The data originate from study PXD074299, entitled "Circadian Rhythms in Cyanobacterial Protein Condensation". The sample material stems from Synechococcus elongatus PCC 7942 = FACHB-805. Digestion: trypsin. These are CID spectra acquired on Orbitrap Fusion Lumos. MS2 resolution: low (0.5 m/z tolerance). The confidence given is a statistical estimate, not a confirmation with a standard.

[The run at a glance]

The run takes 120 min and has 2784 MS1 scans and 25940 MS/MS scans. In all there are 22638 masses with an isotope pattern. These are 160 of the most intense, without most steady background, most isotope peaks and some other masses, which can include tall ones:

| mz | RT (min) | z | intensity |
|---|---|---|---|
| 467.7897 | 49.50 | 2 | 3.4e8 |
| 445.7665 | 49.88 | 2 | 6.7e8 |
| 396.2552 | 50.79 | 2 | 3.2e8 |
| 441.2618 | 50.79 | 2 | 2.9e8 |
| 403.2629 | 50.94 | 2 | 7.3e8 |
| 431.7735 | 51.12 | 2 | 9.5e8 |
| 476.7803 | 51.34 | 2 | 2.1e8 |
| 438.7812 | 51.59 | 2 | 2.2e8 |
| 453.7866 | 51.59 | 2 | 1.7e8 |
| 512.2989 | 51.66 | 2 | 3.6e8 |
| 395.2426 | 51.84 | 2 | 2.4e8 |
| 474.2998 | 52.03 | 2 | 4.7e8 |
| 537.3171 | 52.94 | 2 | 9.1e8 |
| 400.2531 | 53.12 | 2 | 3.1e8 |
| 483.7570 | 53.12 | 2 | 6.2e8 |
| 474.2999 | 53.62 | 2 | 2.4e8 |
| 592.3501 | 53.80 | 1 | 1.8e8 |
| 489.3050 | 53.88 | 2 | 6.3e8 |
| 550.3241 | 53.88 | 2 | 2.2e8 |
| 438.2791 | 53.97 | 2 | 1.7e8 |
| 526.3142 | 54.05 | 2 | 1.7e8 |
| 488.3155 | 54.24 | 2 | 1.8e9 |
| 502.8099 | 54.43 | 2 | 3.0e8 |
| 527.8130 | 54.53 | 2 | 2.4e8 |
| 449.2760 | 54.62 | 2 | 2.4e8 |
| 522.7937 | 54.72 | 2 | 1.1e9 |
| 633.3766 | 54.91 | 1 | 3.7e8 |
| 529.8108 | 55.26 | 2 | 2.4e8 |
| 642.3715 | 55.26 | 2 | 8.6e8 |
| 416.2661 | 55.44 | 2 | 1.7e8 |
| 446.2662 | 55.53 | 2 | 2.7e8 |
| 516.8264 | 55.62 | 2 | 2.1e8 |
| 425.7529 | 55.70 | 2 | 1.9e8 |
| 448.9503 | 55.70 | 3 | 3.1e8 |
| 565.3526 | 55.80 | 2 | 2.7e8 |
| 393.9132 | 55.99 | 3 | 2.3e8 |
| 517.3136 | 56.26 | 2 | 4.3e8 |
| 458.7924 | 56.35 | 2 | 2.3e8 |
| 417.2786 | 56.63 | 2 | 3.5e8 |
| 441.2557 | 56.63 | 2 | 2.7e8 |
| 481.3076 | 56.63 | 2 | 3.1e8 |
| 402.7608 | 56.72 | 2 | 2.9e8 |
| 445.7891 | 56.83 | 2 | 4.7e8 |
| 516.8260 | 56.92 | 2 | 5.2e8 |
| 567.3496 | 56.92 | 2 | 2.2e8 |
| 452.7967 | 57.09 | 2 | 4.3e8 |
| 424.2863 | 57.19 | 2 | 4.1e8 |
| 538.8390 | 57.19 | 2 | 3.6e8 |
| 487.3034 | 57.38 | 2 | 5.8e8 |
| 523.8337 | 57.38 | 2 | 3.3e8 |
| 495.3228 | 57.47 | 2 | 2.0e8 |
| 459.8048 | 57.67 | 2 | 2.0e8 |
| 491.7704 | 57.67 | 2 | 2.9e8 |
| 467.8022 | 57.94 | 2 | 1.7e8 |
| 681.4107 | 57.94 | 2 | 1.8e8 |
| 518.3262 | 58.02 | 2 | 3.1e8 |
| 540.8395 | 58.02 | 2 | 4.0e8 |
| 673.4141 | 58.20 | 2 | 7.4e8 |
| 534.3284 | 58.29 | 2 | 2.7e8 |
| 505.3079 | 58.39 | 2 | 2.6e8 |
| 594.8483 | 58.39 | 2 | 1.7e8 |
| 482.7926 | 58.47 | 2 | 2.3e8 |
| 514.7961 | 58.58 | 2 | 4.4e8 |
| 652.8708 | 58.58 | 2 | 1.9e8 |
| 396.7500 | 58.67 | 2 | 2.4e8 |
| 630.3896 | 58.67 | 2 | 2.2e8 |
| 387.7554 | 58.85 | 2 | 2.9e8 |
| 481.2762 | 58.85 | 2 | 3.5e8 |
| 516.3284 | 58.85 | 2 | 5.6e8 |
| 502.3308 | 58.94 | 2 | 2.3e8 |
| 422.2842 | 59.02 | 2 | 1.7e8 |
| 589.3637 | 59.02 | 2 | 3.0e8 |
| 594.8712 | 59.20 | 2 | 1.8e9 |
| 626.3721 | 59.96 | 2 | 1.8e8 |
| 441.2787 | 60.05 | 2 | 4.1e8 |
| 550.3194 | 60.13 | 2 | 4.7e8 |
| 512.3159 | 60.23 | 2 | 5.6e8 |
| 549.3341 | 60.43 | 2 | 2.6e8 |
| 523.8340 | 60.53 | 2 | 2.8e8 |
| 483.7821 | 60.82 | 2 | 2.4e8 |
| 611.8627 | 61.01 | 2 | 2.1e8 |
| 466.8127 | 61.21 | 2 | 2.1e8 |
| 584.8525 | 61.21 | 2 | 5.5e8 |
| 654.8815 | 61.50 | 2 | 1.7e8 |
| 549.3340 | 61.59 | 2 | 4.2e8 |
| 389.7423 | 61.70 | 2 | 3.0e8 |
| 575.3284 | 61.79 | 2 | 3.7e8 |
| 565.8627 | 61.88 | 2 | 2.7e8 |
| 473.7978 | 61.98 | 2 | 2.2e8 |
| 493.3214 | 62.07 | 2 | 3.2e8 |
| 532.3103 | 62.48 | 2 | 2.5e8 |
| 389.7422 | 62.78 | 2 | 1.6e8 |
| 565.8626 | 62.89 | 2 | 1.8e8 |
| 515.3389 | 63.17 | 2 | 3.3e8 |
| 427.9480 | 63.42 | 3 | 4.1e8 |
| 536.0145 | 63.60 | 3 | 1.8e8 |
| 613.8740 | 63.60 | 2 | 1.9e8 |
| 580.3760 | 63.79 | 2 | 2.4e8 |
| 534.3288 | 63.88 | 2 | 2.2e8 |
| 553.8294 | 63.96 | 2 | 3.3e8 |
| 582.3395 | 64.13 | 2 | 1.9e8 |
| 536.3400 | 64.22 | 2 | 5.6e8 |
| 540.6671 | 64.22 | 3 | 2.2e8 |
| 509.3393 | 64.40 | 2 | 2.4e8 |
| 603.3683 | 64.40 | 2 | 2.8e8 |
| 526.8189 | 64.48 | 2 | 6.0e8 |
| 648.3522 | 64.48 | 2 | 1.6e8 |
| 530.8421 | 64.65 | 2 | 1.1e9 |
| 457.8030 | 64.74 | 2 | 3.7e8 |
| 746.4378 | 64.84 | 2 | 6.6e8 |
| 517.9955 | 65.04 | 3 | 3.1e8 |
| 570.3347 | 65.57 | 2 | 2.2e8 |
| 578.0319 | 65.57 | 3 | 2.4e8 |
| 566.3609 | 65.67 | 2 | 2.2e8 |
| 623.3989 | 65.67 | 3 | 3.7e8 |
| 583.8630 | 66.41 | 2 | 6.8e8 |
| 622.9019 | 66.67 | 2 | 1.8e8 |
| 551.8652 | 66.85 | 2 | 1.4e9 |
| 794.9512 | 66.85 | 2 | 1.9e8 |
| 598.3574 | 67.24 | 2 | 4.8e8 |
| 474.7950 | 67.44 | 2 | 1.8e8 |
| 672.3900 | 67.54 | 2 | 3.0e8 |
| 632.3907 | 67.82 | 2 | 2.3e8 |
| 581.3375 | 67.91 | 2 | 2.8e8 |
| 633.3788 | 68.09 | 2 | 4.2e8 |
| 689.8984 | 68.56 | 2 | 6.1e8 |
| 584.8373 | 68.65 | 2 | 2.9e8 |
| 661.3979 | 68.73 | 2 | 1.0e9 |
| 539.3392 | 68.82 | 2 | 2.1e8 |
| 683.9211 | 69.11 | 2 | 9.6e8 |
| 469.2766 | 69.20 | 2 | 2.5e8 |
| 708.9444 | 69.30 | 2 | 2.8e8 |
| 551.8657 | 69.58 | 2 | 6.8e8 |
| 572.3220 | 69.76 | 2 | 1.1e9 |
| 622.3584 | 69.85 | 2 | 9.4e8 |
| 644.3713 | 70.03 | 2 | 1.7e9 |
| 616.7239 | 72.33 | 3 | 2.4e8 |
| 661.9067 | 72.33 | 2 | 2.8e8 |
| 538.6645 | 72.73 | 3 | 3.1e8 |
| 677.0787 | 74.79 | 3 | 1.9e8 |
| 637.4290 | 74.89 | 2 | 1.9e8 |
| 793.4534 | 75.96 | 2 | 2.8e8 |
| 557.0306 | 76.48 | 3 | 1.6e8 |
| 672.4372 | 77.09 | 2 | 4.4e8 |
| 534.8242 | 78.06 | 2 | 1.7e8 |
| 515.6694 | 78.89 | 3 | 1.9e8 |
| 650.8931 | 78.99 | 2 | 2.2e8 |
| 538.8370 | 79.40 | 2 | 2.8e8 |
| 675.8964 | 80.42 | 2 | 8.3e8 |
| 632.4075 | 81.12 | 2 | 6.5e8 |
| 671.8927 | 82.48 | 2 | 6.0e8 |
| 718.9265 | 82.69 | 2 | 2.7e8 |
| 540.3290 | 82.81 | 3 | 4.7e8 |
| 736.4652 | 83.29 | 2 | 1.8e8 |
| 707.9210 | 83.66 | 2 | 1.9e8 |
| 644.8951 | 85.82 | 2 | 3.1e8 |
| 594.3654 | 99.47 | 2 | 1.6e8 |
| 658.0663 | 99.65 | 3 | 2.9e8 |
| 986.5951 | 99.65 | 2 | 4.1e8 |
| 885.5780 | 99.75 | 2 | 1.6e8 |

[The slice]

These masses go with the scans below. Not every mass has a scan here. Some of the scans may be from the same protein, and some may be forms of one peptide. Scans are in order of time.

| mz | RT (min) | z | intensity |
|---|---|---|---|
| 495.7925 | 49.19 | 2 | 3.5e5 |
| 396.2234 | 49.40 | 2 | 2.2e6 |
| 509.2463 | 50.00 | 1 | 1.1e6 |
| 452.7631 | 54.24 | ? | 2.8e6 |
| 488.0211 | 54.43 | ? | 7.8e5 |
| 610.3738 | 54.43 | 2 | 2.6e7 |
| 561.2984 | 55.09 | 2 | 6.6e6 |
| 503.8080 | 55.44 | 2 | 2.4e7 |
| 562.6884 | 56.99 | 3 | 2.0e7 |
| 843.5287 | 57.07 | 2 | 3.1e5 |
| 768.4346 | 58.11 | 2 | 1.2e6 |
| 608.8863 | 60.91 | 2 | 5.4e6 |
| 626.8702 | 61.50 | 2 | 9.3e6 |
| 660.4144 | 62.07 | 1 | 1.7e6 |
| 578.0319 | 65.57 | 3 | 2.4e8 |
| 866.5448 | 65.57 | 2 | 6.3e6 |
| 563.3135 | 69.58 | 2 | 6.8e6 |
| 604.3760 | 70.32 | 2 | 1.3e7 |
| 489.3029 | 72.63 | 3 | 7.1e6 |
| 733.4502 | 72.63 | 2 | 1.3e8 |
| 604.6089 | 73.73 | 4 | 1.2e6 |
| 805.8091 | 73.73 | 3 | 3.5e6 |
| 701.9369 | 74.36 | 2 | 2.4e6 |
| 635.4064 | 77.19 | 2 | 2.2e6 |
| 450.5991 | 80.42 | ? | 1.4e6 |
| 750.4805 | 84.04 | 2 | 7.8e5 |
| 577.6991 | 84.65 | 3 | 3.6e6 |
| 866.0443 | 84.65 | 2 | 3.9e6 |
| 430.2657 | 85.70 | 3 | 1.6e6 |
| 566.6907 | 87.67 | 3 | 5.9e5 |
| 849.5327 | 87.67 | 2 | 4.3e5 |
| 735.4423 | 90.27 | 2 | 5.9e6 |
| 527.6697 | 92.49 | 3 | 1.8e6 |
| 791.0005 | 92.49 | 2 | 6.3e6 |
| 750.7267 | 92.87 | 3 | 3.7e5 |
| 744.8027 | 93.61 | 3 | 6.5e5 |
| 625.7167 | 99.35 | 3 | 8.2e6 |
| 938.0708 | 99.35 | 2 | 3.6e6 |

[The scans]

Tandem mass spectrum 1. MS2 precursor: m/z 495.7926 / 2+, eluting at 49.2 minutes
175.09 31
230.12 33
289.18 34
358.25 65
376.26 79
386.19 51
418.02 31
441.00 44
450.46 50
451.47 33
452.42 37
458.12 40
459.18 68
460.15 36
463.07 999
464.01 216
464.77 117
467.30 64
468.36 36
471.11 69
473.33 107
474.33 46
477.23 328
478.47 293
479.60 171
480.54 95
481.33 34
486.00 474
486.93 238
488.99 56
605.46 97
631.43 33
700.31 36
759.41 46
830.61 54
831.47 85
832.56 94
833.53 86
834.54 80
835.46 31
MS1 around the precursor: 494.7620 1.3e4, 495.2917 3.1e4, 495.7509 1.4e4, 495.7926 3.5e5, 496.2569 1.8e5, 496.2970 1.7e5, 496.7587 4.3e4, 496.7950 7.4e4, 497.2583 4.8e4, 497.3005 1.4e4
Peaks accounted for: 376.26 (y_1), 386.19 (b_5), 477.23 (y_2), 605.46 (y_3)
ID: VGSAAQTK[+229.1629] (high)

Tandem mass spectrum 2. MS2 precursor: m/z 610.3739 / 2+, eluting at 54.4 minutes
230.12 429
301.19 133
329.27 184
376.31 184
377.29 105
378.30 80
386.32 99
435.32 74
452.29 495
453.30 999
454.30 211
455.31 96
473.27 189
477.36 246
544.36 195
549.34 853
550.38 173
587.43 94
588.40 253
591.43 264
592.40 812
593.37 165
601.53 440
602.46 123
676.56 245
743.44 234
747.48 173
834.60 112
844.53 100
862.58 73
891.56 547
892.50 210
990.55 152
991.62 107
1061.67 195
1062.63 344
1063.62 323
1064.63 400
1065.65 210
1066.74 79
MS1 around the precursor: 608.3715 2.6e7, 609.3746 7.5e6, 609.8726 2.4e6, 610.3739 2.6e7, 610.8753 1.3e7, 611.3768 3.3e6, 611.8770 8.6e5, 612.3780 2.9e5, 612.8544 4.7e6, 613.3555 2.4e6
Compared with scan 1, this peptide measures about 229.16 Da heavier. Recurring here: scan 1's y_1 and y_2. Moved by the same mass: scan 1's y_3 to 834.60 (y_6 here).
Peaks accounted for: 301.19 (a_1), 329.27 (b_1), 376.31 (y_1), 386.32 (b_2), 473.27 (b_3), 477.36 (y_2), 544.36 (b_4), 587.43 (y_3-H2O or a_5), 588.40 (y_3-NH3), 601.53 (prec-H2O 2+), 676.56 (y_4), 743.44 (b_6), 747.48 (y_5), 834.60 (y_6), 844.53 (b_7), 891.56 (y_7), 892.50 (y_7 isotope)
ID: [+229.1629]-VGSAAQTK[+229.1629] (high)

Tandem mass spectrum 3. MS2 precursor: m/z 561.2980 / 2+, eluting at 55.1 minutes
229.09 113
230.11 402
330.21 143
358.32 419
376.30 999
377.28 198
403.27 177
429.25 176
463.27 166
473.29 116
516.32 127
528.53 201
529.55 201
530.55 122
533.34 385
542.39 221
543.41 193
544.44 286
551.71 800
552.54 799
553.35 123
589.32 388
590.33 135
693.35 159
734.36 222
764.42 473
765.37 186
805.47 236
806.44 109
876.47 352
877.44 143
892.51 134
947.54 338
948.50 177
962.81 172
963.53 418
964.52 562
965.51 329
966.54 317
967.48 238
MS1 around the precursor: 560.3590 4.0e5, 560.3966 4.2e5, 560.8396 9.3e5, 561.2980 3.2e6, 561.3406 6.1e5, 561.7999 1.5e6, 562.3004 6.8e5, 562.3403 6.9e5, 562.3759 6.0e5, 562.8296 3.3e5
Peaks accounted for: no assignments
ID: not identified

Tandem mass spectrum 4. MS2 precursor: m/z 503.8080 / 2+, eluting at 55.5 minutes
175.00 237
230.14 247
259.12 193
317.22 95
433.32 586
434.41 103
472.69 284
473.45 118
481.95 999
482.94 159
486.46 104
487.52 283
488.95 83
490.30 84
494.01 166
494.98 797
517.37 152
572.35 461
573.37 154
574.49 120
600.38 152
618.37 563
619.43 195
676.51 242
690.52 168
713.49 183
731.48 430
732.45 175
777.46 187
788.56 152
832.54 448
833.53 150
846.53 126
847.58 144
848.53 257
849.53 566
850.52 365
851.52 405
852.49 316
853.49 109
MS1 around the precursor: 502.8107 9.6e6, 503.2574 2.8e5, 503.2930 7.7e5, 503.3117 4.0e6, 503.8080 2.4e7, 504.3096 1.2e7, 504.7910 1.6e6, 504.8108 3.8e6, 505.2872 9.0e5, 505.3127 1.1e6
Peaks accounted for: 175.00 (y_1), 259.12 (y_2-NH3), 317.22 (b_1), 490.30 (y_4), 494.98 (prec-H2O 2+), 517.37 (b_3), 572.35 (y_5-NH3), 573.37 (y_5-NH3 isotope), 600.38 (b_4-H2O), 618.37 (b_4), 619.43 (b_4 isotope), 690.52 (y_6), 713.49 (b_5-H2O), 731.48 (b_5), 732.45 (b_5 isotope), 832.54 (b_6), 833.53 (b_6 isotope)
ID: [+229.1629]-STVTITR (high)

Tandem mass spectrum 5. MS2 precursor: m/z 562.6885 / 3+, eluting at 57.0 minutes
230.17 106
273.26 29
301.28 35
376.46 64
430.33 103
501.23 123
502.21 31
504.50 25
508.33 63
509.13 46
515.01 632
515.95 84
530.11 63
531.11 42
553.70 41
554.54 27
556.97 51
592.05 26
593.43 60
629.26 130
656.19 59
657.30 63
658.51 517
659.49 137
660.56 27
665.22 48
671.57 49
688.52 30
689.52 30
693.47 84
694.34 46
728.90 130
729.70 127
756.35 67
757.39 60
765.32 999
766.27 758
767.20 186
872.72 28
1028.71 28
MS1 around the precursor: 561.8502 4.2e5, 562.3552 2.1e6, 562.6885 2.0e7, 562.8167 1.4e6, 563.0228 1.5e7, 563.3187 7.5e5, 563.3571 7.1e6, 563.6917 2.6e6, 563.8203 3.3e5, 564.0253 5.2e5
Peaks accounted for: 273.26 (a_1), 301.28 (b_1), 376.46 (y_1), 430.33 (b_2), 501.23 (b_3), 502.21 (b_3 isotope), 504.50 (y_2), 508.33 (y_5 2+), 515.01 (b_6 2+), 592.05 (b_8 2+), 593.43 (y_7 2+), 629.26 (y_8 2+), 656.19 (b_9 2+), 658.51 (y_4), 659.49 (y_4 isotope), 671.57 (b_5), 693.47 (y_9 2+), 1028.71 (b_6)
ID: [+229.1629]-AEAGLK[+229.1629]PGQK[+229.1629] (high)

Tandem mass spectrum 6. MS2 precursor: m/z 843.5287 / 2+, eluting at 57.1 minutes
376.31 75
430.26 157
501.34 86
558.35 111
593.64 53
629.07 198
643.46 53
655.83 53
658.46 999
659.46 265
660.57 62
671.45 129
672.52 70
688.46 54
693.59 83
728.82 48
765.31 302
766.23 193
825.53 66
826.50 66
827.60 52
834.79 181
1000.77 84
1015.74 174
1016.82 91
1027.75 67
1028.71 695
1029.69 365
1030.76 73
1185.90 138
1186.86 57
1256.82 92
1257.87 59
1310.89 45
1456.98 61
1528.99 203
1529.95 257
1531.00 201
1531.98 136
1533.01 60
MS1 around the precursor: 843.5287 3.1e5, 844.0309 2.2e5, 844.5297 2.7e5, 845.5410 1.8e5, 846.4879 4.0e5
Same neutral mass as scan 5, at another charge and at about the same time. The peaks in common include scan 5's b_3, b_5, b_6, y_1, y_4, y_7 2+, y_8 2+ and y_9 2+.
Peaks accounted for: 376.31 (y_1), 430.26 (b_2), 501.34 (b_3), 558.35 (b_4), 593.64 (y_7 2+), 629.07 (y_8 2+), 643.46 (a_5), 658.46 (y_4), 659.46 (y_4 isotope), 671.45 (b_5), 672.52 (b_5 isotope), 693.59 (y_9 2+), 834.79 (prec-H2O 2+), 1000.77 (a_6), 1015.74 (y_5), 1016.82 (y_5 isotope), 1028.71 (b_6), 1029.69 (b_6 isotope), 1185.90 (y_7), 1186.86 (y_7 isotope), 1256.82 (y_8), 1257.87 (y_8 isotope), 1310.89 (b_9)
ID: [+229.1629]-AEAGLK[+229.1629]PGQK[+229.1629] (high)

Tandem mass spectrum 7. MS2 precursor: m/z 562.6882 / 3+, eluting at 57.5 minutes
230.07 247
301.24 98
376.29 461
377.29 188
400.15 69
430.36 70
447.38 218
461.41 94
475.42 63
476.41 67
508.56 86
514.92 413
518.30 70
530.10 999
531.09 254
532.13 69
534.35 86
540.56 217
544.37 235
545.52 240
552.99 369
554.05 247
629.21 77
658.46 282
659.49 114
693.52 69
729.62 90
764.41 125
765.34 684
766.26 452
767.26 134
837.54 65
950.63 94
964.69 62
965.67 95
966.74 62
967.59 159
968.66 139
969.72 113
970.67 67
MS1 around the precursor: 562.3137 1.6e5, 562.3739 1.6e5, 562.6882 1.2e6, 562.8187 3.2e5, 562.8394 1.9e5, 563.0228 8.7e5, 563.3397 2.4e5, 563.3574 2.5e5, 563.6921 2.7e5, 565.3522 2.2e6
Same neutral mass as scan 6, at another charge and at about the same time. Shared peaks include scan 6's b_2, y_1, y_4, y_8 2+ and y_9 2+.
Peaks accounted for: 301.24 (b_1), 376.29 (y_1), 430.36 (b_2), 508.56 (y_5 2+), 514.92 (b_6 2+), 544.37 (y_3-NH3), 629.21 (y_8 2+), 658.46 (y_4), 659.49 (y_4 isotope), 693.52 (y_9 2+)
ID: [+229.1629]-AEAGLK[+229.1629]PGQK[+229.1629] (high)

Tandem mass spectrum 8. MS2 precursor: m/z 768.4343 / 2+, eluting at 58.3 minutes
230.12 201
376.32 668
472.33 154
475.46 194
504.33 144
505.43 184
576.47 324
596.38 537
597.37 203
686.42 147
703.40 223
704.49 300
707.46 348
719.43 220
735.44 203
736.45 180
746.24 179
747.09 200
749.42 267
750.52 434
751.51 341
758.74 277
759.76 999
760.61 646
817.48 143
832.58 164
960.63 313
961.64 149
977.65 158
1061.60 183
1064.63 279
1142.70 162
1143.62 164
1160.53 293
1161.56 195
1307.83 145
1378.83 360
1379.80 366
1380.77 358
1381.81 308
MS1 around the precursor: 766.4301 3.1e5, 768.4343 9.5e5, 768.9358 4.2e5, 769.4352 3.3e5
Peaks accounted for: 376.32 (y_1), 472.33 (b_2), 475.46 (y_2), 576.47 (y_3), 686.42 (y_4-H2O), 704.49 (y_4), 719.43 (b_4), 759.76 (prec-H2O 2+), 817.48 (y_5), 832.58 (b_5), 960.63 (b_6), 961.64 (b_6 isotope), 977.65 (y_6), 1061.60 (b_7), 1064.63 (y_7), 1142.70 (b_8-H2O), 1143.62 (b_8-NH3), 1160.53 (b_8), 1161.56 (b_8 isotope)
ID: [+229.1629]-NQSC[+57.0215]LQTVK[+229.1629] (high)

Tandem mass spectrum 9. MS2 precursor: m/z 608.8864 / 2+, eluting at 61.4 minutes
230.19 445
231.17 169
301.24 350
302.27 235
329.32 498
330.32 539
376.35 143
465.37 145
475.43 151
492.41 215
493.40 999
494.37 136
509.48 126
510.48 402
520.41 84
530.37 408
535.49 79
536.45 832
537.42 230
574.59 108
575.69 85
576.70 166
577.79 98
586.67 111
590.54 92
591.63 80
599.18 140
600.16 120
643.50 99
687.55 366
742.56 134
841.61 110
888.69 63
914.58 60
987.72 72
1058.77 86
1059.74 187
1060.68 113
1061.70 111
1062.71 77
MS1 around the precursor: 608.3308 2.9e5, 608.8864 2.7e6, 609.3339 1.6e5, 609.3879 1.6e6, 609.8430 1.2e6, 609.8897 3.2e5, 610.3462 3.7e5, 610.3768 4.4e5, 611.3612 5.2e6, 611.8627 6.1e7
Peaks accounted for: 376.35 (y_1), 475.43 (y_2), 530.37 (b_3), 574.59 (y_3), 643.50 (b_4), 687.55 (y_4), 742.56 (b_5), 841.61 (b_6)
ID: [+229.1629]-GQDIVVK[+229.1629] (high)

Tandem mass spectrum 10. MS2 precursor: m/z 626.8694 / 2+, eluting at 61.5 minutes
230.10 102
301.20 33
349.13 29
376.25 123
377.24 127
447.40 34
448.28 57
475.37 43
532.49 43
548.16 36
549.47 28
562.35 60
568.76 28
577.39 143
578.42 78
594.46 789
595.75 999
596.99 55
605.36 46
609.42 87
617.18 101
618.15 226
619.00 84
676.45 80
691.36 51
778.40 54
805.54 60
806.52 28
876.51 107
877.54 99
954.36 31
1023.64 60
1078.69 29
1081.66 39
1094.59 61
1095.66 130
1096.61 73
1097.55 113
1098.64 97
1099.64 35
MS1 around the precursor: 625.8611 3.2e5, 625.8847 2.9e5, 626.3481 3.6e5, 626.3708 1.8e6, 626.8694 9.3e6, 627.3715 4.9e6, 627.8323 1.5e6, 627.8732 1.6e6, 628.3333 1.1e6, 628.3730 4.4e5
Peaks accounted for: 349.13 (a_1), 376.25 (y_1), 377.24 (b_1), 448.28 (b_2), 475.37 (y_2), 549.47 (a_3), 562.35 (y_3), 577.39 (b_3), 618.15 (prec-H2O 2+), 676.45 (y_4), 691.36 (b_4), 778.40 (b_5), 805.54 (y_5), 806.52 (y_5 isotope), 876.51 (y_6)
ID: [+229.1629]-FAENSVK[+229.1629] (high)

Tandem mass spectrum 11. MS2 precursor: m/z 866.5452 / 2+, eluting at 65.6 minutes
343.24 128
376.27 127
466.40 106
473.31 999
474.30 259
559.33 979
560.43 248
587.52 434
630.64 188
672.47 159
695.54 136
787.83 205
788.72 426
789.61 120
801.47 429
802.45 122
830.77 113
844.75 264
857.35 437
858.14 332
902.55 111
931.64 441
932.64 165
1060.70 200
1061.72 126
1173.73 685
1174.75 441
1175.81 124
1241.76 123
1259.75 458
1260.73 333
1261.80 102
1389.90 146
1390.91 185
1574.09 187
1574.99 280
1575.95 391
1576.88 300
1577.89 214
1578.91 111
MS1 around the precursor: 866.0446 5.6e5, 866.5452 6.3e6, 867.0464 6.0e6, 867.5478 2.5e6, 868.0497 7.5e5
Peaks accounted for: 343.24 (b_1), 376.27 (y_1), 466.40 (y_4 2+), 473.31 (y_2), 474.30 (y_2 isotope), 559.33 (b_3), 560.43 (b_3 isotope), 587.52 (y_6 2+), 630.64 (b_7 2+), 672.47 (b_4), 695.54 (y_8 2+), 801.47 (b_5), 802.45 (b_5 isotope), 830.77 (y_3), 857.35 (prec-H2O 2+), 902.55 (b_6), 931.64 (y_4), 932.64 (y_4 isotope), 1060.70 (y_5), 1061.72 (y_5 isotope), 1173.73 (y_6), 1174.75 (y_6 isotope), 1241.76 (b_7-H2O), 1259.75 (b_7), 1260.73 (b_7 isotope), 1389.90 (y_8)
ID: [+229.1629]-LTDLETK[+229.1629]PK[+229.1629] (high)

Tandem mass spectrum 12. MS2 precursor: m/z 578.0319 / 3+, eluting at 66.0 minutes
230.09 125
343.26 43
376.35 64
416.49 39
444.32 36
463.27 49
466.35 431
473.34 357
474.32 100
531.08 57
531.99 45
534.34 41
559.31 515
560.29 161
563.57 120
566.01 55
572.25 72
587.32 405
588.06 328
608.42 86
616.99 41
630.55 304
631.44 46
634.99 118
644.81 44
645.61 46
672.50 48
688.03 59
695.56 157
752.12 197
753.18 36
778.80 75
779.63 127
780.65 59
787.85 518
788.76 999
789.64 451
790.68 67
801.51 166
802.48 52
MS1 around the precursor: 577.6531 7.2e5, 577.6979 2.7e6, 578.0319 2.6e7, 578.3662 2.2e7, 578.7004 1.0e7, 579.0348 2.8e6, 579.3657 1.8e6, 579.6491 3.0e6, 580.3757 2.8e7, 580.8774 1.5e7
Same neutral mass as scan 11, at another charge and at about the same time. Shared peaks include that scan's b_4, b_5, b_7 2+, y_1, y_2, y_4 2+, y_6 2+ and y_8 2+.
Peaks accounted for: 343.26 (b_1), 376.35 (y_1), 444.32 (b_2), 466.35 (y_4 2+), 473.34 (y_2), 474.32 (y_2 isotope), 531.08 (y_5 2+), 559.31 (b_3), 560.29 (b_3 isotope), 572.25 (prec-H2O 3+), 587.32 (y_6 2+), 630.55 (b_7 2+), 672.50 (b_4), 695.56 (y_8 2+), 801.51 (b_5), 802.48 (b_5 isotope)
ID: [+229.1629]-LTDLETK[+229.1629]PK[+229.1629] (high)

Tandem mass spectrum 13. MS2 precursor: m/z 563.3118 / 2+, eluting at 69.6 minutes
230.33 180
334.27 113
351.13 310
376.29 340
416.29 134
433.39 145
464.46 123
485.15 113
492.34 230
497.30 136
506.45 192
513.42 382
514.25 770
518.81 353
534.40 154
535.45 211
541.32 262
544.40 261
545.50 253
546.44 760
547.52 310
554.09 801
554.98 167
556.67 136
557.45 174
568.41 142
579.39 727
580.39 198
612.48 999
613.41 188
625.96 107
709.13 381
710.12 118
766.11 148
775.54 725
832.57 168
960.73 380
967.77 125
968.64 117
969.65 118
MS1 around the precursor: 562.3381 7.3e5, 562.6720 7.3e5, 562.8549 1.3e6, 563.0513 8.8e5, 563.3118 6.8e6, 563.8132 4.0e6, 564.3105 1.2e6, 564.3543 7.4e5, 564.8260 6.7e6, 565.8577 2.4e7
Peaks accounted for: 351.13 (y_3), 513.42 (b_3), 514.25 (y_4), 554.09 (prec-H2O 2+), 612.48 (b_4), 775.54 (b_5), 832.57 (b_6), 960.73 (b_7)
ID: [+229.1629]-VALVYGQM[+15.9949] (high)

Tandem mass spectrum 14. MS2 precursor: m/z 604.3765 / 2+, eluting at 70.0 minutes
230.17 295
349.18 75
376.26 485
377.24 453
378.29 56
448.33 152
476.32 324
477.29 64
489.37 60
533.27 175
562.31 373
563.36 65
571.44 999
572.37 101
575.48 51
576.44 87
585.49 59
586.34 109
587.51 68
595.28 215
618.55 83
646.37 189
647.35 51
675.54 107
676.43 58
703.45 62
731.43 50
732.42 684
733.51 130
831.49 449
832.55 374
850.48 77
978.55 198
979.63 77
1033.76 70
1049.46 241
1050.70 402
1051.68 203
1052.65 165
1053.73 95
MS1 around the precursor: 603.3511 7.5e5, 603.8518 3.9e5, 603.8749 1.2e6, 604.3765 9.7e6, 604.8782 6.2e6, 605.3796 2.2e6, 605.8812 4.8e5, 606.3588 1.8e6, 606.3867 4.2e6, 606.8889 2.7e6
Peaks accounted for: 349.18 (a_1), 376.26 (y_1), 448.33 (a_2), 476.32 (b_2), 477.29 (b_2 isotope), 533.27 (b_3), 562.31 (y_3), 563.36 (y_3 isotope), 595.28 (prec-H2O 2+), 646.37 (b_4), 647.35 (b_4 isotope), 675.54 (y_4), 676.43 (y_4 isotope), 703.45 (b_5), 732.42 (y_5), 733.51 (y_5 isotope), 831.49 (y_6)
ID: [+229.1629]-FVGLGEK[+229.1629] (high)

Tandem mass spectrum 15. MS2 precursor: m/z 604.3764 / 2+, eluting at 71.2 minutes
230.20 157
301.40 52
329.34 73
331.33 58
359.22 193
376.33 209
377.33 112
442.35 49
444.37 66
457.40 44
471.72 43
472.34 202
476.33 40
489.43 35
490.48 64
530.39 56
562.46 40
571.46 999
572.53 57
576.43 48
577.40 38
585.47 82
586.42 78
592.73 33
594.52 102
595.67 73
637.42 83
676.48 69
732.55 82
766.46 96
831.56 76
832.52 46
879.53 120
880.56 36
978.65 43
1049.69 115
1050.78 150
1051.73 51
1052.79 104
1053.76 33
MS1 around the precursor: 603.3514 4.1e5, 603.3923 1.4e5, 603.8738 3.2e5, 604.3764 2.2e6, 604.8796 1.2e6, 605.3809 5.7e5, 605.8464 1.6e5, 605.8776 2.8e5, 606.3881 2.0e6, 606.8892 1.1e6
The same precursor as scan 14. Recurring here: that scan's b_2, y_1, y_3, y_5 and y_6.
Peaks accounted for: 359.22 (y_1-NH3), 376.33 (y_1), 476.33 (b_2), 562.46 (y_3), 732.55 (y_5), 831.56 (y_6)
ID: [+229.1629]-FVGLGEK[+229.1629] (fairly high)

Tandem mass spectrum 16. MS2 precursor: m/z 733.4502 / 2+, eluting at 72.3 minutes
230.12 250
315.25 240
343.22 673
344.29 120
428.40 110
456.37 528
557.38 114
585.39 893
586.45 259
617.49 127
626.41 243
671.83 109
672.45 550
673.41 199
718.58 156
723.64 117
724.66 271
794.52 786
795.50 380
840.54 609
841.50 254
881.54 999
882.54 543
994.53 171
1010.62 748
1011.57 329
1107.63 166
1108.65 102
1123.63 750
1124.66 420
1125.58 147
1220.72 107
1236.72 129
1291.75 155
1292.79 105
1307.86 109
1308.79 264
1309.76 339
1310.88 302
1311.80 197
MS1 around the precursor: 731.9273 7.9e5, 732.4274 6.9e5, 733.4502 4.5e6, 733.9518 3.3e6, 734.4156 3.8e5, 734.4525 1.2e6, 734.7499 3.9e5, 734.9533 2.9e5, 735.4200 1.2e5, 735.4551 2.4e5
Peaks accounted for: 315.25 (a_1), 343.22 (b_1), 428.40 (a_2), 456.37 (b_2), 557.38 (a_3), 585.39 (b_3), 586.45 (b_3 isotope), 626.41 (y_6), 672.45 (b_4), 673.41 (b_4 isotope), 724.66 (prec-H2O 2+), 794.52 (y_8), 795.50 (y_8 isotope), 840.54 (b_6), 841.50 (b_6 isotope), 881.54 (y_9), 882.54 (y_9 isotope), 994.53 (b_8), 1010.62 (y_10), 1011.57 (y_10 isotope), 1107.63 (b_9), 1108.65 (b_9 isotope), 1123.63 (y_11), 1124.66 (y_11 isotope), 1220.72 (b_10), 1291.75 (b_11), 1292.79 (b_11 isotope)
ID: [+229.1629]-LIESPAPGIIAR (high)

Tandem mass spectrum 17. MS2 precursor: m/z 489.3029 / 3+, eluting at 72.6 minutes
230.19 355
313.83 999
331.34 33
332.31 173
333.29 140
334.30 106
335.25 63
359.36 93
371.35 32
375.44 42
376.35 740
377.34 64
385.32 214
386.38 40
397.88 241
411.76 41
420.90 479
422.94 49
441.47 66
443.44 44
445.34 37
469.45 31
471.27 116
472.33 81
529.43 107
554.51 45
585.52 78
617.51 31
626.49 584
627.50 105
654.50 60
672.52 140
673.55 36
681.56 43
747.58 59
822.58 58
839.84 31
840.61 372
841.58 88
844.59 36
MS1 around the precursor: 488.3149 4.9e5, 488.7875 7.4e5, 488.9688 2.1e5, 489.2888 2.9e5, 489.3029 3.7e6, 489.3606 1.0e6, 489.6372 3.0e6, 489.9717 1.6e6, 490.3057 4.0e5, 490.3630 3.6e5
The same neutral mass as scan 16, in a different charge state and at about the same time. Shared peaks include that scan's b_3, b_4, b_6 and y_6.
Peaks accounted for: 313.83 (y_6 2+), 359.36 (y_3), 385.32 (b_5 2+), 397.88 (y_8 2+), 420.90 (b_6 2+), 441.47 (y_9 2+), 469.45 (b_7 2+), 529.43 (y_5), 554.51 (b_9 2+), 585.52 (b_3), 626.49 (y_6), 627.50 (y_6 isotope), 654.50 (b_4-H2O), 672.52 (b_4), 673.55 (b_4 isotope), 822.58 (b_6-H2O), 840.61 (b_6), 841.58 (b_6 isotope)
ID: [+229.1629]-LIESPAPGIIAR (high)

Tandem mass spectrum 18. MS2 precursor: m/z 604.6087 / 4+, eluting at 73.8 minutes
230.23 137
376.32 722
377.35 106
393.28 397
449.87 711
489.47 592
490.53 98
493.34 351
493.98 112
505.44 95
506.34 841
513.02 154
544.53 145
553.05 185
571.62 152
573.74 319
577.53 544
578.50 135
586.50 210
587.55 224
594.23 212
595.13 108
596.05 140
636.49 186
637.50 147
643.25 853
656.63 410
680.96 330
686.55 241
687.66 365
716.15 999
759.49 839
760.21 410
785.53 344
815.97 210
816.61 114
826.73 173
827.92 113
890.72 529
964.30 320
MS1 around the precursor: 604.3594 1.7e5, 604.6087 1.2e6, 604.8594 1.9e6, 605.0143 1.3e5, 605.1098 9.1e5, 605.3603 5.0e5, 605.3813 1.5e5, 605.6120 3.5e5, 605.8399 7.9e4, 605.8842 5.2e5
Peaks accounted for: 376.32 (y_1), 377.35 (y_1 isotope), 489.47 (y_2), 490.53 (y_2 isotope), 513.02 (b_9-H2O 2+), 544.53 (y_12 3+), 553.05 (y_7 2+), 577.53 (y_13 3+), 636.49 (y_3), 656.63 (b_11 2+), 686.55 (b_5), 687.66 (y_9 2+), 716.15 (y_10 2+), 759.49 (y_11 2+), 785.53 (b_6), 815.97 (y_12 2+), 826.73 (b_14 2+), 890.72 (b_15 2+), 964.30 (b_16 2+)
ID: [+229.1629]-AVGTQVISGIRPDQQFIK[+229.1629] (high)

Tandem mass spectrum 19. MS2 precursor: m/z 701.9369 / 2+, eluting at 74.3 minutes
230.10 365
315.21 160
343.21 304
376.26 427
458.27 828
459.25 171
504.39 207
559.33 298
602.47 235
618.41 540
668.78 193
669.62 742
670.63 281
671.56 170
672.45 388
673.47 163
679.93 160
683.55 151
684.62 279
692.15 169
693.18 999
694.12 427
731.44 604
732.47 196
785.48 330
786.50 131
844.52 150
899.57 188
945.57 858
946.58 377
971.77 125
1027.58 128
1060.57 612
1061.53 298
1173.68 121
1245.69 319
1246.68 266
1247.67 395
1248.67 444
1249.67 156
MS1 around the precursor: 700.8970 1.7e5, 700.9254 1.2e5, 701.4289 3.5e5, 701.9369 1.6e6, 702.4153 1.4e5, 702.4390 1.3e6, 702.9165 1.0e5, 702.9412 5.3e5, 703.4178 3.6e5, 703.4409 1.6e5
Peaks accounted for: 315.21 (a_1), 343.21 (b_1), 376.26 (y_1), 458.27 (b_2), 459.25 (b_2 isotope), 504.39 (y_2), 559.33 (b_3), 618.41 (y_3), 672.45 (b_4), 673.47 (b_4 isotope), 693.18 (prec-H2O 2+), 731.44 (y_4), 732.47 (y_4 isotope), 785.48 (b_5), 786.50 (b_5 isotope), 844.52 (y_5), 899.57 (b_6), 945.57 (y_6), 946.58 (y_6 isotope), 1027.58 (b_7), 1060.57 (y_7), 1061.53 (y_7 isotope)
ID: [+229.1629]-IDTILNQK[+229.1629] (high)

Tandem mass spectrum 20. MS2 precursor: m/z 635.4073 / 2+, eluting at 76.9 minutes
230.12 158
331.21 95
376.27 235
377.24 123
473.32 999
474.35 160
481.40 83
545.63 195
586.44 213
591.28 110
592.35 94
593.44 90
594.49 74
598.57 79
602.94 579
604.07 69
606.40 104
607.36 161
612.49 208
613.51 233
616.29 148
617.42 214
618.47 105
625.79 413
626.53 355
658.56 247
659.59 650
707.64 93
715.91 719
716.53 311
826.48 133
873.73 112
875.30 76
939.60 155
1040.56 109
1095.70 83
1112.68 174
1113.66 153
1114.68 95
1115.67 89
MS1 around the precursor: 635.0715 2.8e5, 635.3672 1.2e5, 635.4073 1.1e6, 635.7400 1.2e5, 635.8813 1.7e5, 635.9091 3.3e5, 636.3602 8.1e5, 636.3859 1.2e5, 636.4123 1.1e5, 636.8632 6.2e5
Peaks accounted for: 331.21 (b_1), 545.63 (b_3), 612.49 (y_5), 626.53 (prec-H2O 2+), 658.56 (b_4), 826.48 (y_7), 939.60 (y_8), 1095.70 (b_8)
ID: [+229.1629]-TITLPLVQR (fairly high)

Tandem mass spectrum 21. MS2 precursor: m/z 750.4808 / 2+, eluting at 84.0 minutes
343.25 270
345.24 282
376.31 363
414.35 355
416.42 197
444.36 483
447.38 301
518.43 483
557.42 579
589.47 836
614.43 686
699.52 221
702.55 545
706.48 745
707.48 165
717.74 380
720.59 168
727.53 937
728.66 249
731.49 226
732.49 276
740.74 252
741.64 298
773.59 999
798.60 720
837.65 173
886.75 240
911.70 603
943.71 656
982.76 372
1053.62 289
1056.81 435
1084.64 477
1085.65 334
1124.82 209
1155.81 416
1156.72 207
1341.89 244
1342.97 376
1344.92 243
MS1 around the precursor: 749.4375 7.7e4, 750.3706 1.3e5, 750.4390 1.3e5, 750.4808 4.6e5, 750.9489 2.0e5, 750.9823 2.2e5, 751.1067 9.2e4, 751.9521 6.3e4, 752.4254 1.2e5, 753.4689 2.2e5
Peaks accounted for: 345.24 (b_1), 376.31 (y_1), 416.42 (a_2), 444.36 (b_2), 447.38 (y_2), 518.43 (y_3), 557.42 (b_3), 589.47 (y_4), 614.43 (b_4), 699.52 (a_5), 702.55 (y_5), 727.53 (b_5), 728.66 (b_5 isotope), 741.64 (prec-H2O 2+), 773.59 (y_6), 798.60 (b_6), 886.75 (y_7), 911.70 (b_7), 943.71 (y_8), 982.76 (b_8), 1053.62 (b_9), 1056.81 (y_9), 1124.82 (b_10), 1155.81 (y_10), 1156.72 (y_10 isotope)
ID: [+229.1629]-DVLGIAIAAAK[+229.1629] (high)

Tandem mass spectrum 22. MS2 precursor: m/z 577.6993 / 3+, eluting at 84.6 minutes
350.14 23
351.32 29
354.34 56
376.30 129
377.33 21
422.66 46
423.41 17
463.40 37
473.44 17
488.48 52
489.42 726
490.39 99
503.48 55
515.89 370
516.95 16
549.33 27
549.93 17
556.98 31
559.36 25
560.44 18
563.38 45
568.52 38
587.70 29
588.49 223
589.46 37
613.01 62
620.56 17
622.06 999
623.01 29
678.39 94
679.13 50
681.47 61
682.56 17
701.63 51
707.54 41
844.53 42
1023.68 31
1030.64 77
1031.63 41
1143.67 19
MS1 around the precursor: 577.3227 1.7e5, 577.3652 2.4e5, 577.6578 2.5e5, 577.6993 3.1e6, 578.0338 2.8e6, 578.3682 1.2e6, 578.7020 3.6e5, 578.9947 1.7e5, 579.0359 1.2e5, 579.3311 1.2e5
Peaks accounted for: 351.32 (y_4 2+), 376.30 (y_1), 377.33 (y_1 isotope), 489.42 (y_2), 490.39 (y_2 isotope), 515.89 (b_7 2+), 563.38 (b_8-H2O 2+), 568.52 (b_3), 588.49 (y_3), 589.46 (y_3 isotope), 613.01 (b_9-H2O 2+), 622.06 (b_9 2+), 678.39 (b_10 2+), 681.47 (b_4), 682.56 (b_4 isotope), 701.63 (y_4), 844.53 (b_5), 1030.64 (b_7), 1031.63 (b_7 isotope), 1143.67 (b_8)
ID: [+229.1629]-LPQIYN[+0.9840]ALVIK[+229.1629] (fairly high)

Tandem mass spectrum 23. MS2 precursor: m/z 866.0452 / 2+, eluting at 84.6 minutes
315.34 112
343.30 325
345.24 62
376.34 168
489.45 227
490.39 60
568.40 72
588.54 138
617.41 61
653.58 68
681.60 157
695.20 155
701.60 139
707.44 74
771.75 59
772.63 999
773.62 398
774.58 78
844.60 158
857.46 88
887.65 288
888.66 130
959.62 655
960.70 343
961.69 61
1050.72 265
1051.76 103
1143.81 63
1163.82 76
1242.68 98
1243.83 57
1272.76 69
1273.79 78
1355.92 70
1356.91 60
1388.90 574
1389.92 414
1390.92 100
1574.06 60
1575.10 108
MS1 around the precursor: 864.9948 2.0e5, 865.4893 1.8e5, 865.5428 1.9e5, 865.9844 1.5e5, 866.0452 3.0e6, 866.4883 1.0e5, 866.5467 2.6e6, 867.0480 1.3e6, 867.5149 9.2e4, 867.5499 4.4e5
The same neutral mass as scan 22, in a different charge state and at about the same time. The peaks in common include scan 22's b_3, b_4, b_5, b_8, y_1, y_2, y_3 and y_4.
Peaks accounted for: 315.34 (a_1), 343.30 (b_1), 376.34 (y_1), 489.45 (y_2), 490.39 (y_2 isotope), 568.40 (b_3), 588.54 (y_3), 653.58 (a_4), 681.60 (b_4), 695.20 (y_10 2+), 701.60 (y_4), 772.63 (y_5), 773.62 (y_5 isotope), 844.60 (b_5), 887.65 (y_6), 888.66 (y_6 isotope), 959.62 (b_6), 960.70 (b_6 isotope), 1050.72 (y_7), 1051.76 (y_7 isotope), 1143.81 (b_8), 1163.82 (y_8), 1242.68 (b_9), 1243.83 (b_9 isotope), 1273.79 (y_9-H2O), 1355.92 (b_10), 1356.91 (b_10 isotope), 1388.90 (y_10), 1389.92 (y_10 isotope)
ID: [+229.1629]-LPQIYN[+0.9840]ALVIK[+229.1629] (high)

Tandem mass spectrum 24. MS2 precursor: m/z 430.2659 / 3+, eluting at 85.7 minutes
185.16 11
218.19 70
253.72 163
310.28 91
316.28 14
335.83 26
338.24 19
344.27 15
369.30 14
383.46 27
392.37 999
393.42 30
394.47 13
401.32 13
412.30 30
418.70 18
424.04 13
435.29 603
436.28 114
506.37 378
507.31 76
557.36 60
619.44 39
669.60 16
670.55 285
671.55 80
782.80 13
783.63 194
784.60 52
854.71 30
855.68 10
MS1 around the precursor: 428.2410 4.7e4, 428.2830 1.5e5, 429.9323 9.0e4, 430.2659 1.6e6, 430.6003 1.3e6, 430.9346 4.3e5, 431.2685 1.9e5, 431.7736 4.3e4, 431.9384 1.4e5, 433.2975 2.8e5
Peaks accounted for: 218.19 (y_3 2+), 253.72 (y_4 2+), 310.28 (y_5 2+), 335.83 (b_4 2+), 338.24 (y_2), 383.46 (b_5-H2O 2+), 392.37 (b_5 2+), 435.29 (y_3), 436.28 (y_3 isotope), 506.37 (y_4), 507.31 (y_4 isotope), 557.36 (b_3), 619.44 (y_5), 670.55 (b_4), 671.55 (b_4 isotope), 783.63 (b_5), 784.60 (b_5 isotope), 854.71 (b_6), 855.68 (b_6 isotope)
ID: [+229.1629]-VIDLLAPYR (high)

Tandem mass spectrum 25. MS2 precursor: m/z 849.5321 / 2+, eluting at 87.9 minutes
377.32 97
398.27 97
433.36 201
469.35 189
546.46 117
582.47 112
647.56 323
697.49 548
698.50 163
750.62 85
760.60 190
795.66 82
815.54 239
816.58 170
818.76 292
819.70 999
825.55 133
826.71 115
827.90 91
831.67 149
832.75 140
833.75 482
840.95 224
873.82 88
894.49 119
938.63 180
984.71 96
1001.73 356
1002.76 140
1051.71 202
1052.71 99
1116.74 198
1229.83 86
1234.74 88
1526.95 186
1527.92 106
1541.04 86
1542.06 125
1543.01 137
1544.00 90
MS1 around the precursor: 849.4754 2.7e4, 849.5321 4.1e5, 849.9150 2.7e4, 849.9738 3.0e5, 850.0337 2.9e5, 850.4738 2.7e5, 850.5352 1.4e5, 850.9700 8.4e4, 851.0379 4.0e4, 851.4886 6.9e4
Peaks accounted for: 398.27 (b_2), 433.36 (y_2), 469.35 (b_3), 546.46 (y_3), 582.47 (b_4), 647.56 (y_4), 697.49 (b_5), 698.50 (b_5 isotope), 760.60 (y_5), 825.55 (b_6), 938.63 (b_7), 984.71 (y_7-NH3), 1001.73 (y_7), 1002.76 (y_7 isotope), 1051.71 (b_8), 1052.71 (b_8 isotope), 1116.74 (y_8), 1229.83 (y_9)
ID: [+229.1629]-PAAIDQLITLGK[+229.1629] (high)

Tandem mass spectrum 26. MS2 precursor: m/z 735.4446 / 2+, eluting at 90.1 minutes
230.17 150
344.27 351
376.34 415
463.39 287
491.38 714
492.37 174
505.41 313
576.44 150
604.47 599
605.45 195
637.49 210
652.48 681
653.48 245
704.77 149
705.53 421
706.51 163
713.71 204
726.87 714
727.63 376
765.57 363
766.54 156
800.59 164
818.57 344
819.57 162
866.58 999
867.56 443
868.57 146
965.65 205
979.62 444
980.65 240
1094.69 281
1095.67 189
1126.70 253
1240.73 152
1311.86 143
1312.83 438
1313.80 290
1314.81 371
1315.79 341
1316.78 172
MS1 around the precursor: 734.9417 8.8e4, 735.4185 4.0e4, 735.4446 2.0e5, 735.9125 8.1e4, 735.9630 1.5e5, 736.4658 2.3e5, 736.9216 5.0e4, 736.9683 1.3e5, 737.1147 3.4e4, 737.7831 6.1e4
Peaks accounted for: 344.27 (b_1), 376.34 (y_1), 463.39 (a_2), 491.38 (b_2), 492.37 (b_2 isotope), 505.41 (y_2), 576.44 (a_3), 604.47 (b_3), 605.45 (b_3 isotope), 652.48 (y_3), 653.48 (y_3 isotope), 705.53 (b_4), 706.51 (b_4 isotope), 726.87 (prec-H2O 2+), 765.57 (y_4), 766.54 (y_4 isotope), 800.59 (b_5-H2O), 818.57 (b_5), 819.57 (b_5 isotope), 866.58 (y_5), 867.56 (y_5 isotope), 965.65 (b_6), 979.62 (y_6), 980.65 (y_6 isotope), 1094.69 (b_7), 1095.67 (b_7 isotope), 1126.70 (y_7)
ID: [+229.1629]-NFITLFEK[+229.1629] (high)

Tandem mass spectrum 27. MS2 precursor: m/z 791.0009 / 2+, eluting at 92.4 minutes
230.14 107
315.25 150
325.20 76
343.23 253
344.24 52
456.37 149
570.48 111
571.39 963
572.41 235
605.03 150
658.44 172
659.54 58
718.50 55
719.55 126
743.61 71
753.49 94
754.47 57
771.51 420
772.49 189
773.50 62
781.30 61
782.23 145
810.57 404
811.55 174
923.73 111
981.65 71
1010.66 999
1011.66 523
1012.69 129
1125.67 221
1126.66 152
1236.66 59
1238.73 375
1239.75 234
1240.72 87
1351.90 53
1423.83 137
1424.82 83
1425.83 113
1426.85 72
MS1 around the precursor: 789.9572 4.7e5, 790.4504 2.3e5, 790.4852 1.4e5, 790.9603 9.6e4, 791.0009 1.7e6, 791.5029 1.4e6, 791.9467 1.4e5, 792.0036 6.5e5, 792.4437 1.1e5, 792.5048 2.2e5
Peaks accounted for: 315.25 (a_1), 343.23 (b_1), 456.37 (b_2), 571.39 (b_3), 572.41 (b_3 isotope), 658.44 (b_4), 659.54 (b_4 isotope), 743.61 (a_5), 753.49 (b_5-H2O), 771.51 (b_5), 772.49 (b_5 isotope), 782.23 (prec-H2O 2+), 810.57 (y_7), 811.55 (y_7 isotope), 923.73 (y_8), 981.65 (b_7), 1010.66 (y_9), 1011.66 (y_9 isotope), 1125.67 (y_10), 1126.66 (y_10 isotope), 1238.73 (y_11), 1239.75 (y_11 isotope)
ID: [+229.1629]-IIDSLPINLVVR (high)

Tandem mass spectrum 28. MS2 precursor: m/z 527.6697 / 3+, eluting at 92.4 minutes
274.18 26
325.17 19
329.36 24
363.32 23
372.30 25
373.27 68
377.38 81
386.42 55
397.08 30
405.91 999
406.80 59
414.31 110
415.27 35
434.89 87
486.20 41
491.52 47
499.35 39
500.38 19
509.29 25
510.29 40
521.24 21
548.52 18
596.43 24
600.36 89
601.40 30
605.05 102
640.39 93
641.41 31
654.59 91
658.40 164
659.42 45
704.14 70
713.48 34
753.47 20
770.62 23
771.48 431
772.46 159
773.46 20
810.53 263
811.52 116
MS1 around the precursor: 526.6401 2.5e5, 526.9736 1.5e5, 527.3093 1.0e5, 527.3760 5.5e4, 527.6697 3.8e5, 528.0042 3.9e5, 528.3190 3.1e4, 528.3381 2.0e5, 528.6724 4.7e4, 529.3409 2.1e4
Same neutral mass as scan 27, at another charge and at about the same time. Shared peaks include that scan's b_4, b_5 and y_7.
Peaks accounted for: 274.18 (y_2), 373.27 (y_3), 405.91 (y_7 2+), 434.89 (b_6 2+), 491.52 (b_7 2+), 600.36 (y_5), 601.40 (y_5 isotope), 605.05 (b_9 2+), 640.39 (b_4-H2O), 641.41 (b_4-H2O isotope), 654.59 (b_10 2+), 658.40 (b_4), 659.42 (b_4 isotope), 704.14 (b_11 2+), 713.48 (y_6), 753.47 (b_5-H2O), 771.48 (b_5), 772.46 (b_5 isotope), 810.53 (y_7), 811.52 (y_7 isotope)
ID: [+229.1629]-IIDSLPINLVVR (high)

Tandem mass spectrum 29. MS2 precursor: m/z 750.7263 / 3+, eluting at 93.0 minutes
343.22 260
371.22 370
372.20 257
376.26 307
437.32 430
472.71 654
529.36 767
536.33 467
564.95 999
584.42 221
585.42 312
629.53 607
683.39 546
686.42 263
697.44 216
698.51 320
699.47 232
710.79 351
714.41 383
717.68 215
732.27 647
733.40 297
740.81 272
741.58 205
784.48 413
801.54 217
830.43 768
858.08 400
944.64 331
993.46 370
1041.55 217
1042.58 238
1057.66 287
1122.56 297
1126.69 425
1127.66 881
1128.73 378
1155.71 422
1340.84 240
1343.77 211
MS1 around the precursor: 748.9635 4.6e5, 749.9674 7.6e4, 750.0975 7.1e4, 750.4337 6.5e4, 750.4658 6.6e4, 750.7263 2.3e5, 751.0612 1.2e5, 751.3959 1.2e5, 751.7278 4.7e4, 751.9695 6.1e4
Peaks accounted for: 343.22 (b_1), 376.26 (y_1), 472.71 (b_8 2+), 529.36 (b_9 2+), 536.33 (y_2), 564.95 (b_10 2+), 629.53 (b_11 2+), 683.39 (y_3), 710.79 (b_12 2+), 784.48 (b_13 2+ or b_6-H2O), 830.43 (y_4), 858.08 (b_14 2+), 944.64 (b_8), 993.46 (y_5), 1057.66 (b_9), 1122.56 (y_6)
ID: [+229.1629]-LAPYAGAAIAEYFM[+15.9949]C[+57.0215]K[+229.1629] (high)

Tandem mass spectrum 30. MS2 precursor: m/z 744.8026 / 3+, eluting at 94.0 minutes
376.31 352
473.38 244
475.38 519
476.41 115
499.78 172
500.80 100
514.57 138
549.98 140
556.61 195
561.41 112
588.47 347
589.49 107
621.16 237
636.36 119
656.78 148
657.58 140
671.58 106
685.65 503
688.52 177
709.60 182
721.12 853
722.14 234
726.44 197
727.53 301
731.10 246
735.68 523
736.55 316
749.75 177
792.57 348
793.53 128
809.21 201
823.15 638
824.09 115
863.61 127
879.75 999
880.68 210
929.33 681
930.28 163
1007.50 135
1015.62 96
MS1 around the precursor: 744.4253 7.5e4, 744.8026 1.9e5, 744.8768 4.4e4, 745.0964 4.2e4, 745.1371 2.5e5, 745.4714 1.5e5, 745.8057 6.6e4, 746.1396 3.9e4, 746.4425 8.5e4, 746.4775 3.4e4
Peaks accounted for: 376.31 (y_1), 475.38 (y_2), 476.41 (y_2 isotope), 556.61 (b_7 2+), 561.41 (y_8 2+), 588.47 (y_3), 589.49 (y_3 isotope), 621.16 (b_8 2+), 685.65 (b_9 2+), 721.12 (b_10 2+), 735.68 (y_4), 736.55 (y_4 isotope), 749.75 (b_11 2+), 792.57 (y_5), 793.53 (y_5 isotope), 823.15 (b_12 2+), 863.61 (y_6), 879.75 (b_13 2+), 929.33 (b_14 2+)
ID: [+229.1629]-K[+229.1629]AVVAALEEAGFLVK[+229.1629] (high)

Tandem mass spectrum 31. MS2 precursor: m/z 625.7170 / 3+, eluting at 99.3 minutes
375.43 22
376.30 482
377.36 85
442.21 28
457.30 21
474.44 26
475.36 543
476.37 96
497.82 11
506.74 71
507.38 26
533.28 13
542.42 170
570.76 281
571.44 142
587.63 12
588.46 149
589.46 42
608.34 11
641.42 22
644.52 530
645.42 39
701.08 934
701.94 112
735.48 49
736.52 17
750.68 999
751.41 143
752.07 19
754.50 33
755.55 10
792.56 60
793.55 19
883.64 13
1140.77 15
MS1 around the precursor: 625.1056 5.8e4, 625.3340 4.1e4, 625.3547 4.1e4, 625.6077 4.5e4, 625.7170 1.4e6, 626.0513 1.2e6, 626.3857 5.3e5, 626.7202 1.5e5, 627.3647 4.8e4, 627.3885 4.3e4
Compared with scan 30, the neutral mass is about 357.26 Da lighter. Recurring here: that scan's y_1, y_2, y_3, y_4 and y_5. Shifted by that mass, divided by the ion's charge: scan 30's b_8 2+ to 442.21 (b_7 2+ here), b_9 2+ to 506.74 (b_8 2+ here), b_11 2+ to 570.76 (b_10 2+ here), b_12 2+ to 644.52 (b_11 2+ here), b_13 2+ to 701.08 (b_12 2+ here).
Peaks accounted for: 376.30 (y_1), 377.36 (y_1 isotope), 442.21 (b_7 2+), 457.30 (y_2-H2O), 475.36 (y_2), 476.37 (y_2 isotope), 506.74 (b_8 2+), 542.42 (b_9 2+ or a_4), 570.76 (b_10 2+), 588.46 (y_3), 589.46 (y_3 isotope), 641.42 (b_5), 644.52 (b_11 2+), 701.08 (b_12 2+), 735.48 (y_4), 750.68 (b_13 2+), 754.50 (b_6), 755.55 (b_6 isotope), 792.56 (y_5), 793.55 (y_5 isotope), 883.64 (b_7)
ID: [+229.1629]-AVVAALEEAGFLVK[+229.1629] (high)

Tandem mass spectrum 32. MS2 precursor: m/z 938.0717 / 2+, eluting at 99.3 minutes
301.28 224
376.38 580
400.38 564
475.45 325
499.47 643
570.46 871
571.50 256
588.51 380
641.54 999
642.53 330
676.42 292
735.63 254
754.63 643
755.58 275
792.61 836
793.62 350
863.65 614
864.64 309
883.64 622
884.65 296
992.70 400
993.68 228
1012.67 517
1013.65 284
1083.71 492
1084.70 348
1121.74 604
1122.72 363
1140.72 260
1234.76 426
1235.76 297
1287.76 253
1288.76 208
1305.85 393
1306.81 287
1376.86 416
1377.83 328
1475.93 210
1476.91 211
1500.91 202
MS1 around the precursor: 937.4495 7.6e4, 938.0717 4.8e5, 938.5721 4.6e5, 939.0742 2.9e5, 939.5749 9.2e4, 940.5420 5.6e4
Same neutral mass as scan 31, in a different charge state and at about the same time. Recurring here: that scan's b_5, b_6, b_7, y_1, y_2, y_3, y_4 and y_5.
Peaks accounted for: 301.28 (b_1), 376.38 (y_1), 400.38 (b_2), 475.45 (y_2), 499.47 (b_3), 570.46 (b_4), 588.51 (y_3), 641.54 (b_5), 642.53 (b_5 isotope), 735.63 (y_4), 754.63 (b_6), 755.58 (b_6 isotope), 792.61 (y_5), 793.62 (y_5 isotope), 863.65 (y_6), 864.64 (y_6 isotope), 883.64 (b_7), 884.65 (b_7 isotope), 992.70 (y_7), 993.68 (y_7 isotope), 1012.67 (b_8), 1013.65 (b_8 isotope), 1083.71 (b_9), 1084.70 (b_9 isotope), 1121.74 (y_8), 1122.72 (y_8 isotope), 1140.72 (b_10), 1234.76 (y_9), 1235.76 (y_9 isotope), 1287.76 (b_11), 1288.76 (b_11 isotope), 1305.85 (y_10), 1306.81 (y_10 isotope), 1376.86 (y_11), 1377.83 (y_11 isotope), 1475.93 (y_12), 1476.91 (y_12 isotope)
ID: [+229.1629]-AVVAALEEAGFLVK[+229.1629] (high)

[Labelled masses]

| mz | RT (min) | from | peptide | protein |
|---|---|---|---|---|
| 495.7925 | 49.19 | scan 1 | VGSAAQTK[+229.1629] | atpA |
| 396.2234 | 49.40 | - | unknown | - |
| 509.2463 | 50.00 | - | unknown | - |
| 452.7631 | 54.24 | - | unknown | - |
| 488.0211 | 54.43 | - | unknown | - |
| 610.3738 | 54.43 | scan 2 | [+229.1629]-VGSAAQTK[+229.1629] | atpA |
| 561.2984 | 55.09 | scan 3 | unknown | - |
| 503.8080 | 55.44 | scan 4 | [+229.1629]-STVTITR | Uncharacterized protein (Q8GIS8) |
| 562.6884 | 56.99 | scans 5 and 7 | [+229.1629]-AEAGLK[+229.1629]PGQK[+229.1629] | valS |
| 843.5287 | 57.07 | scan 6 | [+229.1629]-AEAGLK[+229.1629]PGQK[+229.1629] | valS |
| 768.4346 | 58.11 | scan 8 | [+229.1629]-NQSC[+57.0215]LQTVK[+229.1629] | Glycosyltransferase (Q31S87) |
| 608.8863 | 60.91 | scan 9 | [+229.1629]-GQDIVVK[+229.1629] | Glycosyltransferase (Q31S87) |
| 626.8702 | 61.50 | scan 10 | [+229.1629]-FAENSVK[+229.1629] | Glycosyltransferase (Q31S87) |
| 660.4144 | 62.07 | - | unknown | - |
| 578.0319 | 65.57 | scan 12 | [+229.1629]-LTDLETK[+229.1629]PK[+229.1629] | atpD |
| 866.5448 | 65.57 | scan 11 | [+229.1629]-LTDLETK[+229.1629]PK[+229.1629] | atpD |
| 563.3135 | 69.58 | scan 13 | [+229.1629]-VALVYGQM[+15.9949] | atpD |
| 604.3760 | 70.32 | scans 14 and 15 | [+229.1629]-FVGLGEK[+229.1629] | ffh |
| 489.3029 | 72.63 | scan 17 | [+229.1629]-LIESPAPGIIAR | atpA |
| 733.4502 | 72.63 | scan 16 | [+229.1629]-LIESPAPGIIAR | atpA |
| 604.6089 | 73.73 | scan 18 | [+229.1629]-AVGTQVISGIRPDQQFIK[+229.1629] | ffh |
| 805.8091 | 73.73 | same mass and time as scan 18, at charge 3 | [+229.1629]-AVGTQVISGIRPDQQFIK[+229.1629] | ffh |
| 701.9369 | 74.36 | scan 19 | [+229.1629]-IDTILNQK[+229.1629] | atpA |
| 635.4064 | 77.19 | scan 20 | [+229.1629]-TITLPLVQR | valS |
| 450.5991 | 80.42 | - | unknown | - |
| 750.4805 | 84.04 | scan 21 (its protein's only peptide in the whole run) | [+229.1629]-DVLGIAIAAAK[+229.1629] | ruvB (rests on one peptide) |
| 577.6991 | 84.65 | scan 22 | [+229.1629]-LPQIYN[+0.9840]ALVIK[+229.1629] | atpD |
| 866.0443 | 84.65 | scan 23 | [+229.1629]-LPQIYN[+0.9840]ALVIK[+229.1629] | atpD |
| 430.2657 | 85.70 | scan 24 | [+229.1629]-VIDLLAPYR | atpD |
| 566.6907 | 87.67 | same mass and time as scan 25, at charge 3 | [+229.1629]-PAAIDQLITLGK[+229.1629] | ffh |
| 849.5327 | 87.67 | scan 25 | [+229.1629]-PAAIDQLITLGK[+229.1629] | ffh |
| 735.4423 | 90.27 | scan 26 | [+229.1629]-NFITLFEK[+229.1629] | Glycosyltransferase (Q31S87) |
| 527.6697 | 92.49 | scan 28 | [+229.1629]-IIDSLPINLVVR | Glycosyltransferase (Q31S87) |
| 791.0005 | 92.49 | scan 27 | [+229.1629]-IIDSLPINLVVR | Glycosyltransferase (Q31S87) |
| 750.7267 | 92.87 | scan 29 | [+229.1629]-LAPYAGAAIAEYFM[+15.9949]C[+57.0215]K[+229.1629] | atpA |
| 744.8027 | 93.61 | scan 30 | [+229.1629]-K[+229.1629]AVVAALEEAGFLVK[+229.1629] | valS |
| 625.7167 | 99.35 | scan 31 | [+229.1629]-AVVAALEEAGFLVK[+229.1629] | valS |
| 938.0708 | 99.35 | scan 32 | [+229.1629]-AVVAALEEAGFLVK[+229.1629] | valS |

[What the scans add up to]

- Scans 1, 2, 16, 17, 19 and 29: 4 peptides of ATP synthase subunit alpha (atpA, Q31RF1). These scans cover residues 129-140, 181-188, 238-253 and 367-374 of its 505 residues.
- Scans 5, 6, 7, 20, 30, 31 and 32: 4 peptides of Valine--tRNA ligase (valS, Q5N3J4). These scans cover residues 249-257, 324-338 and 771-780 of its 909 residues.
- Scans 8, 9, 10, 26, 27 and 28: 5 peptides of Glycosyltransferase (Synpcc7942_0050, Q31S87). These scans cover residues 87-95, 302-313, 413-427 and 640-646 of its 848 residues.
- Scans 11, 12, 13, 22, 23 and 24: 4 peptides of ATP synthase subunit beta (atpD, Q31KS4). These scans cover residues 30-40, 129-137, 145-153 and 222-229 of its 484 residues.
- Scans 14, 15, 18 and 25: 3 peptides of Signal recognition particle protein (ffh, Q55311). These scans cover residues 59-76, 141-152 and 271-277 of its 485 residues.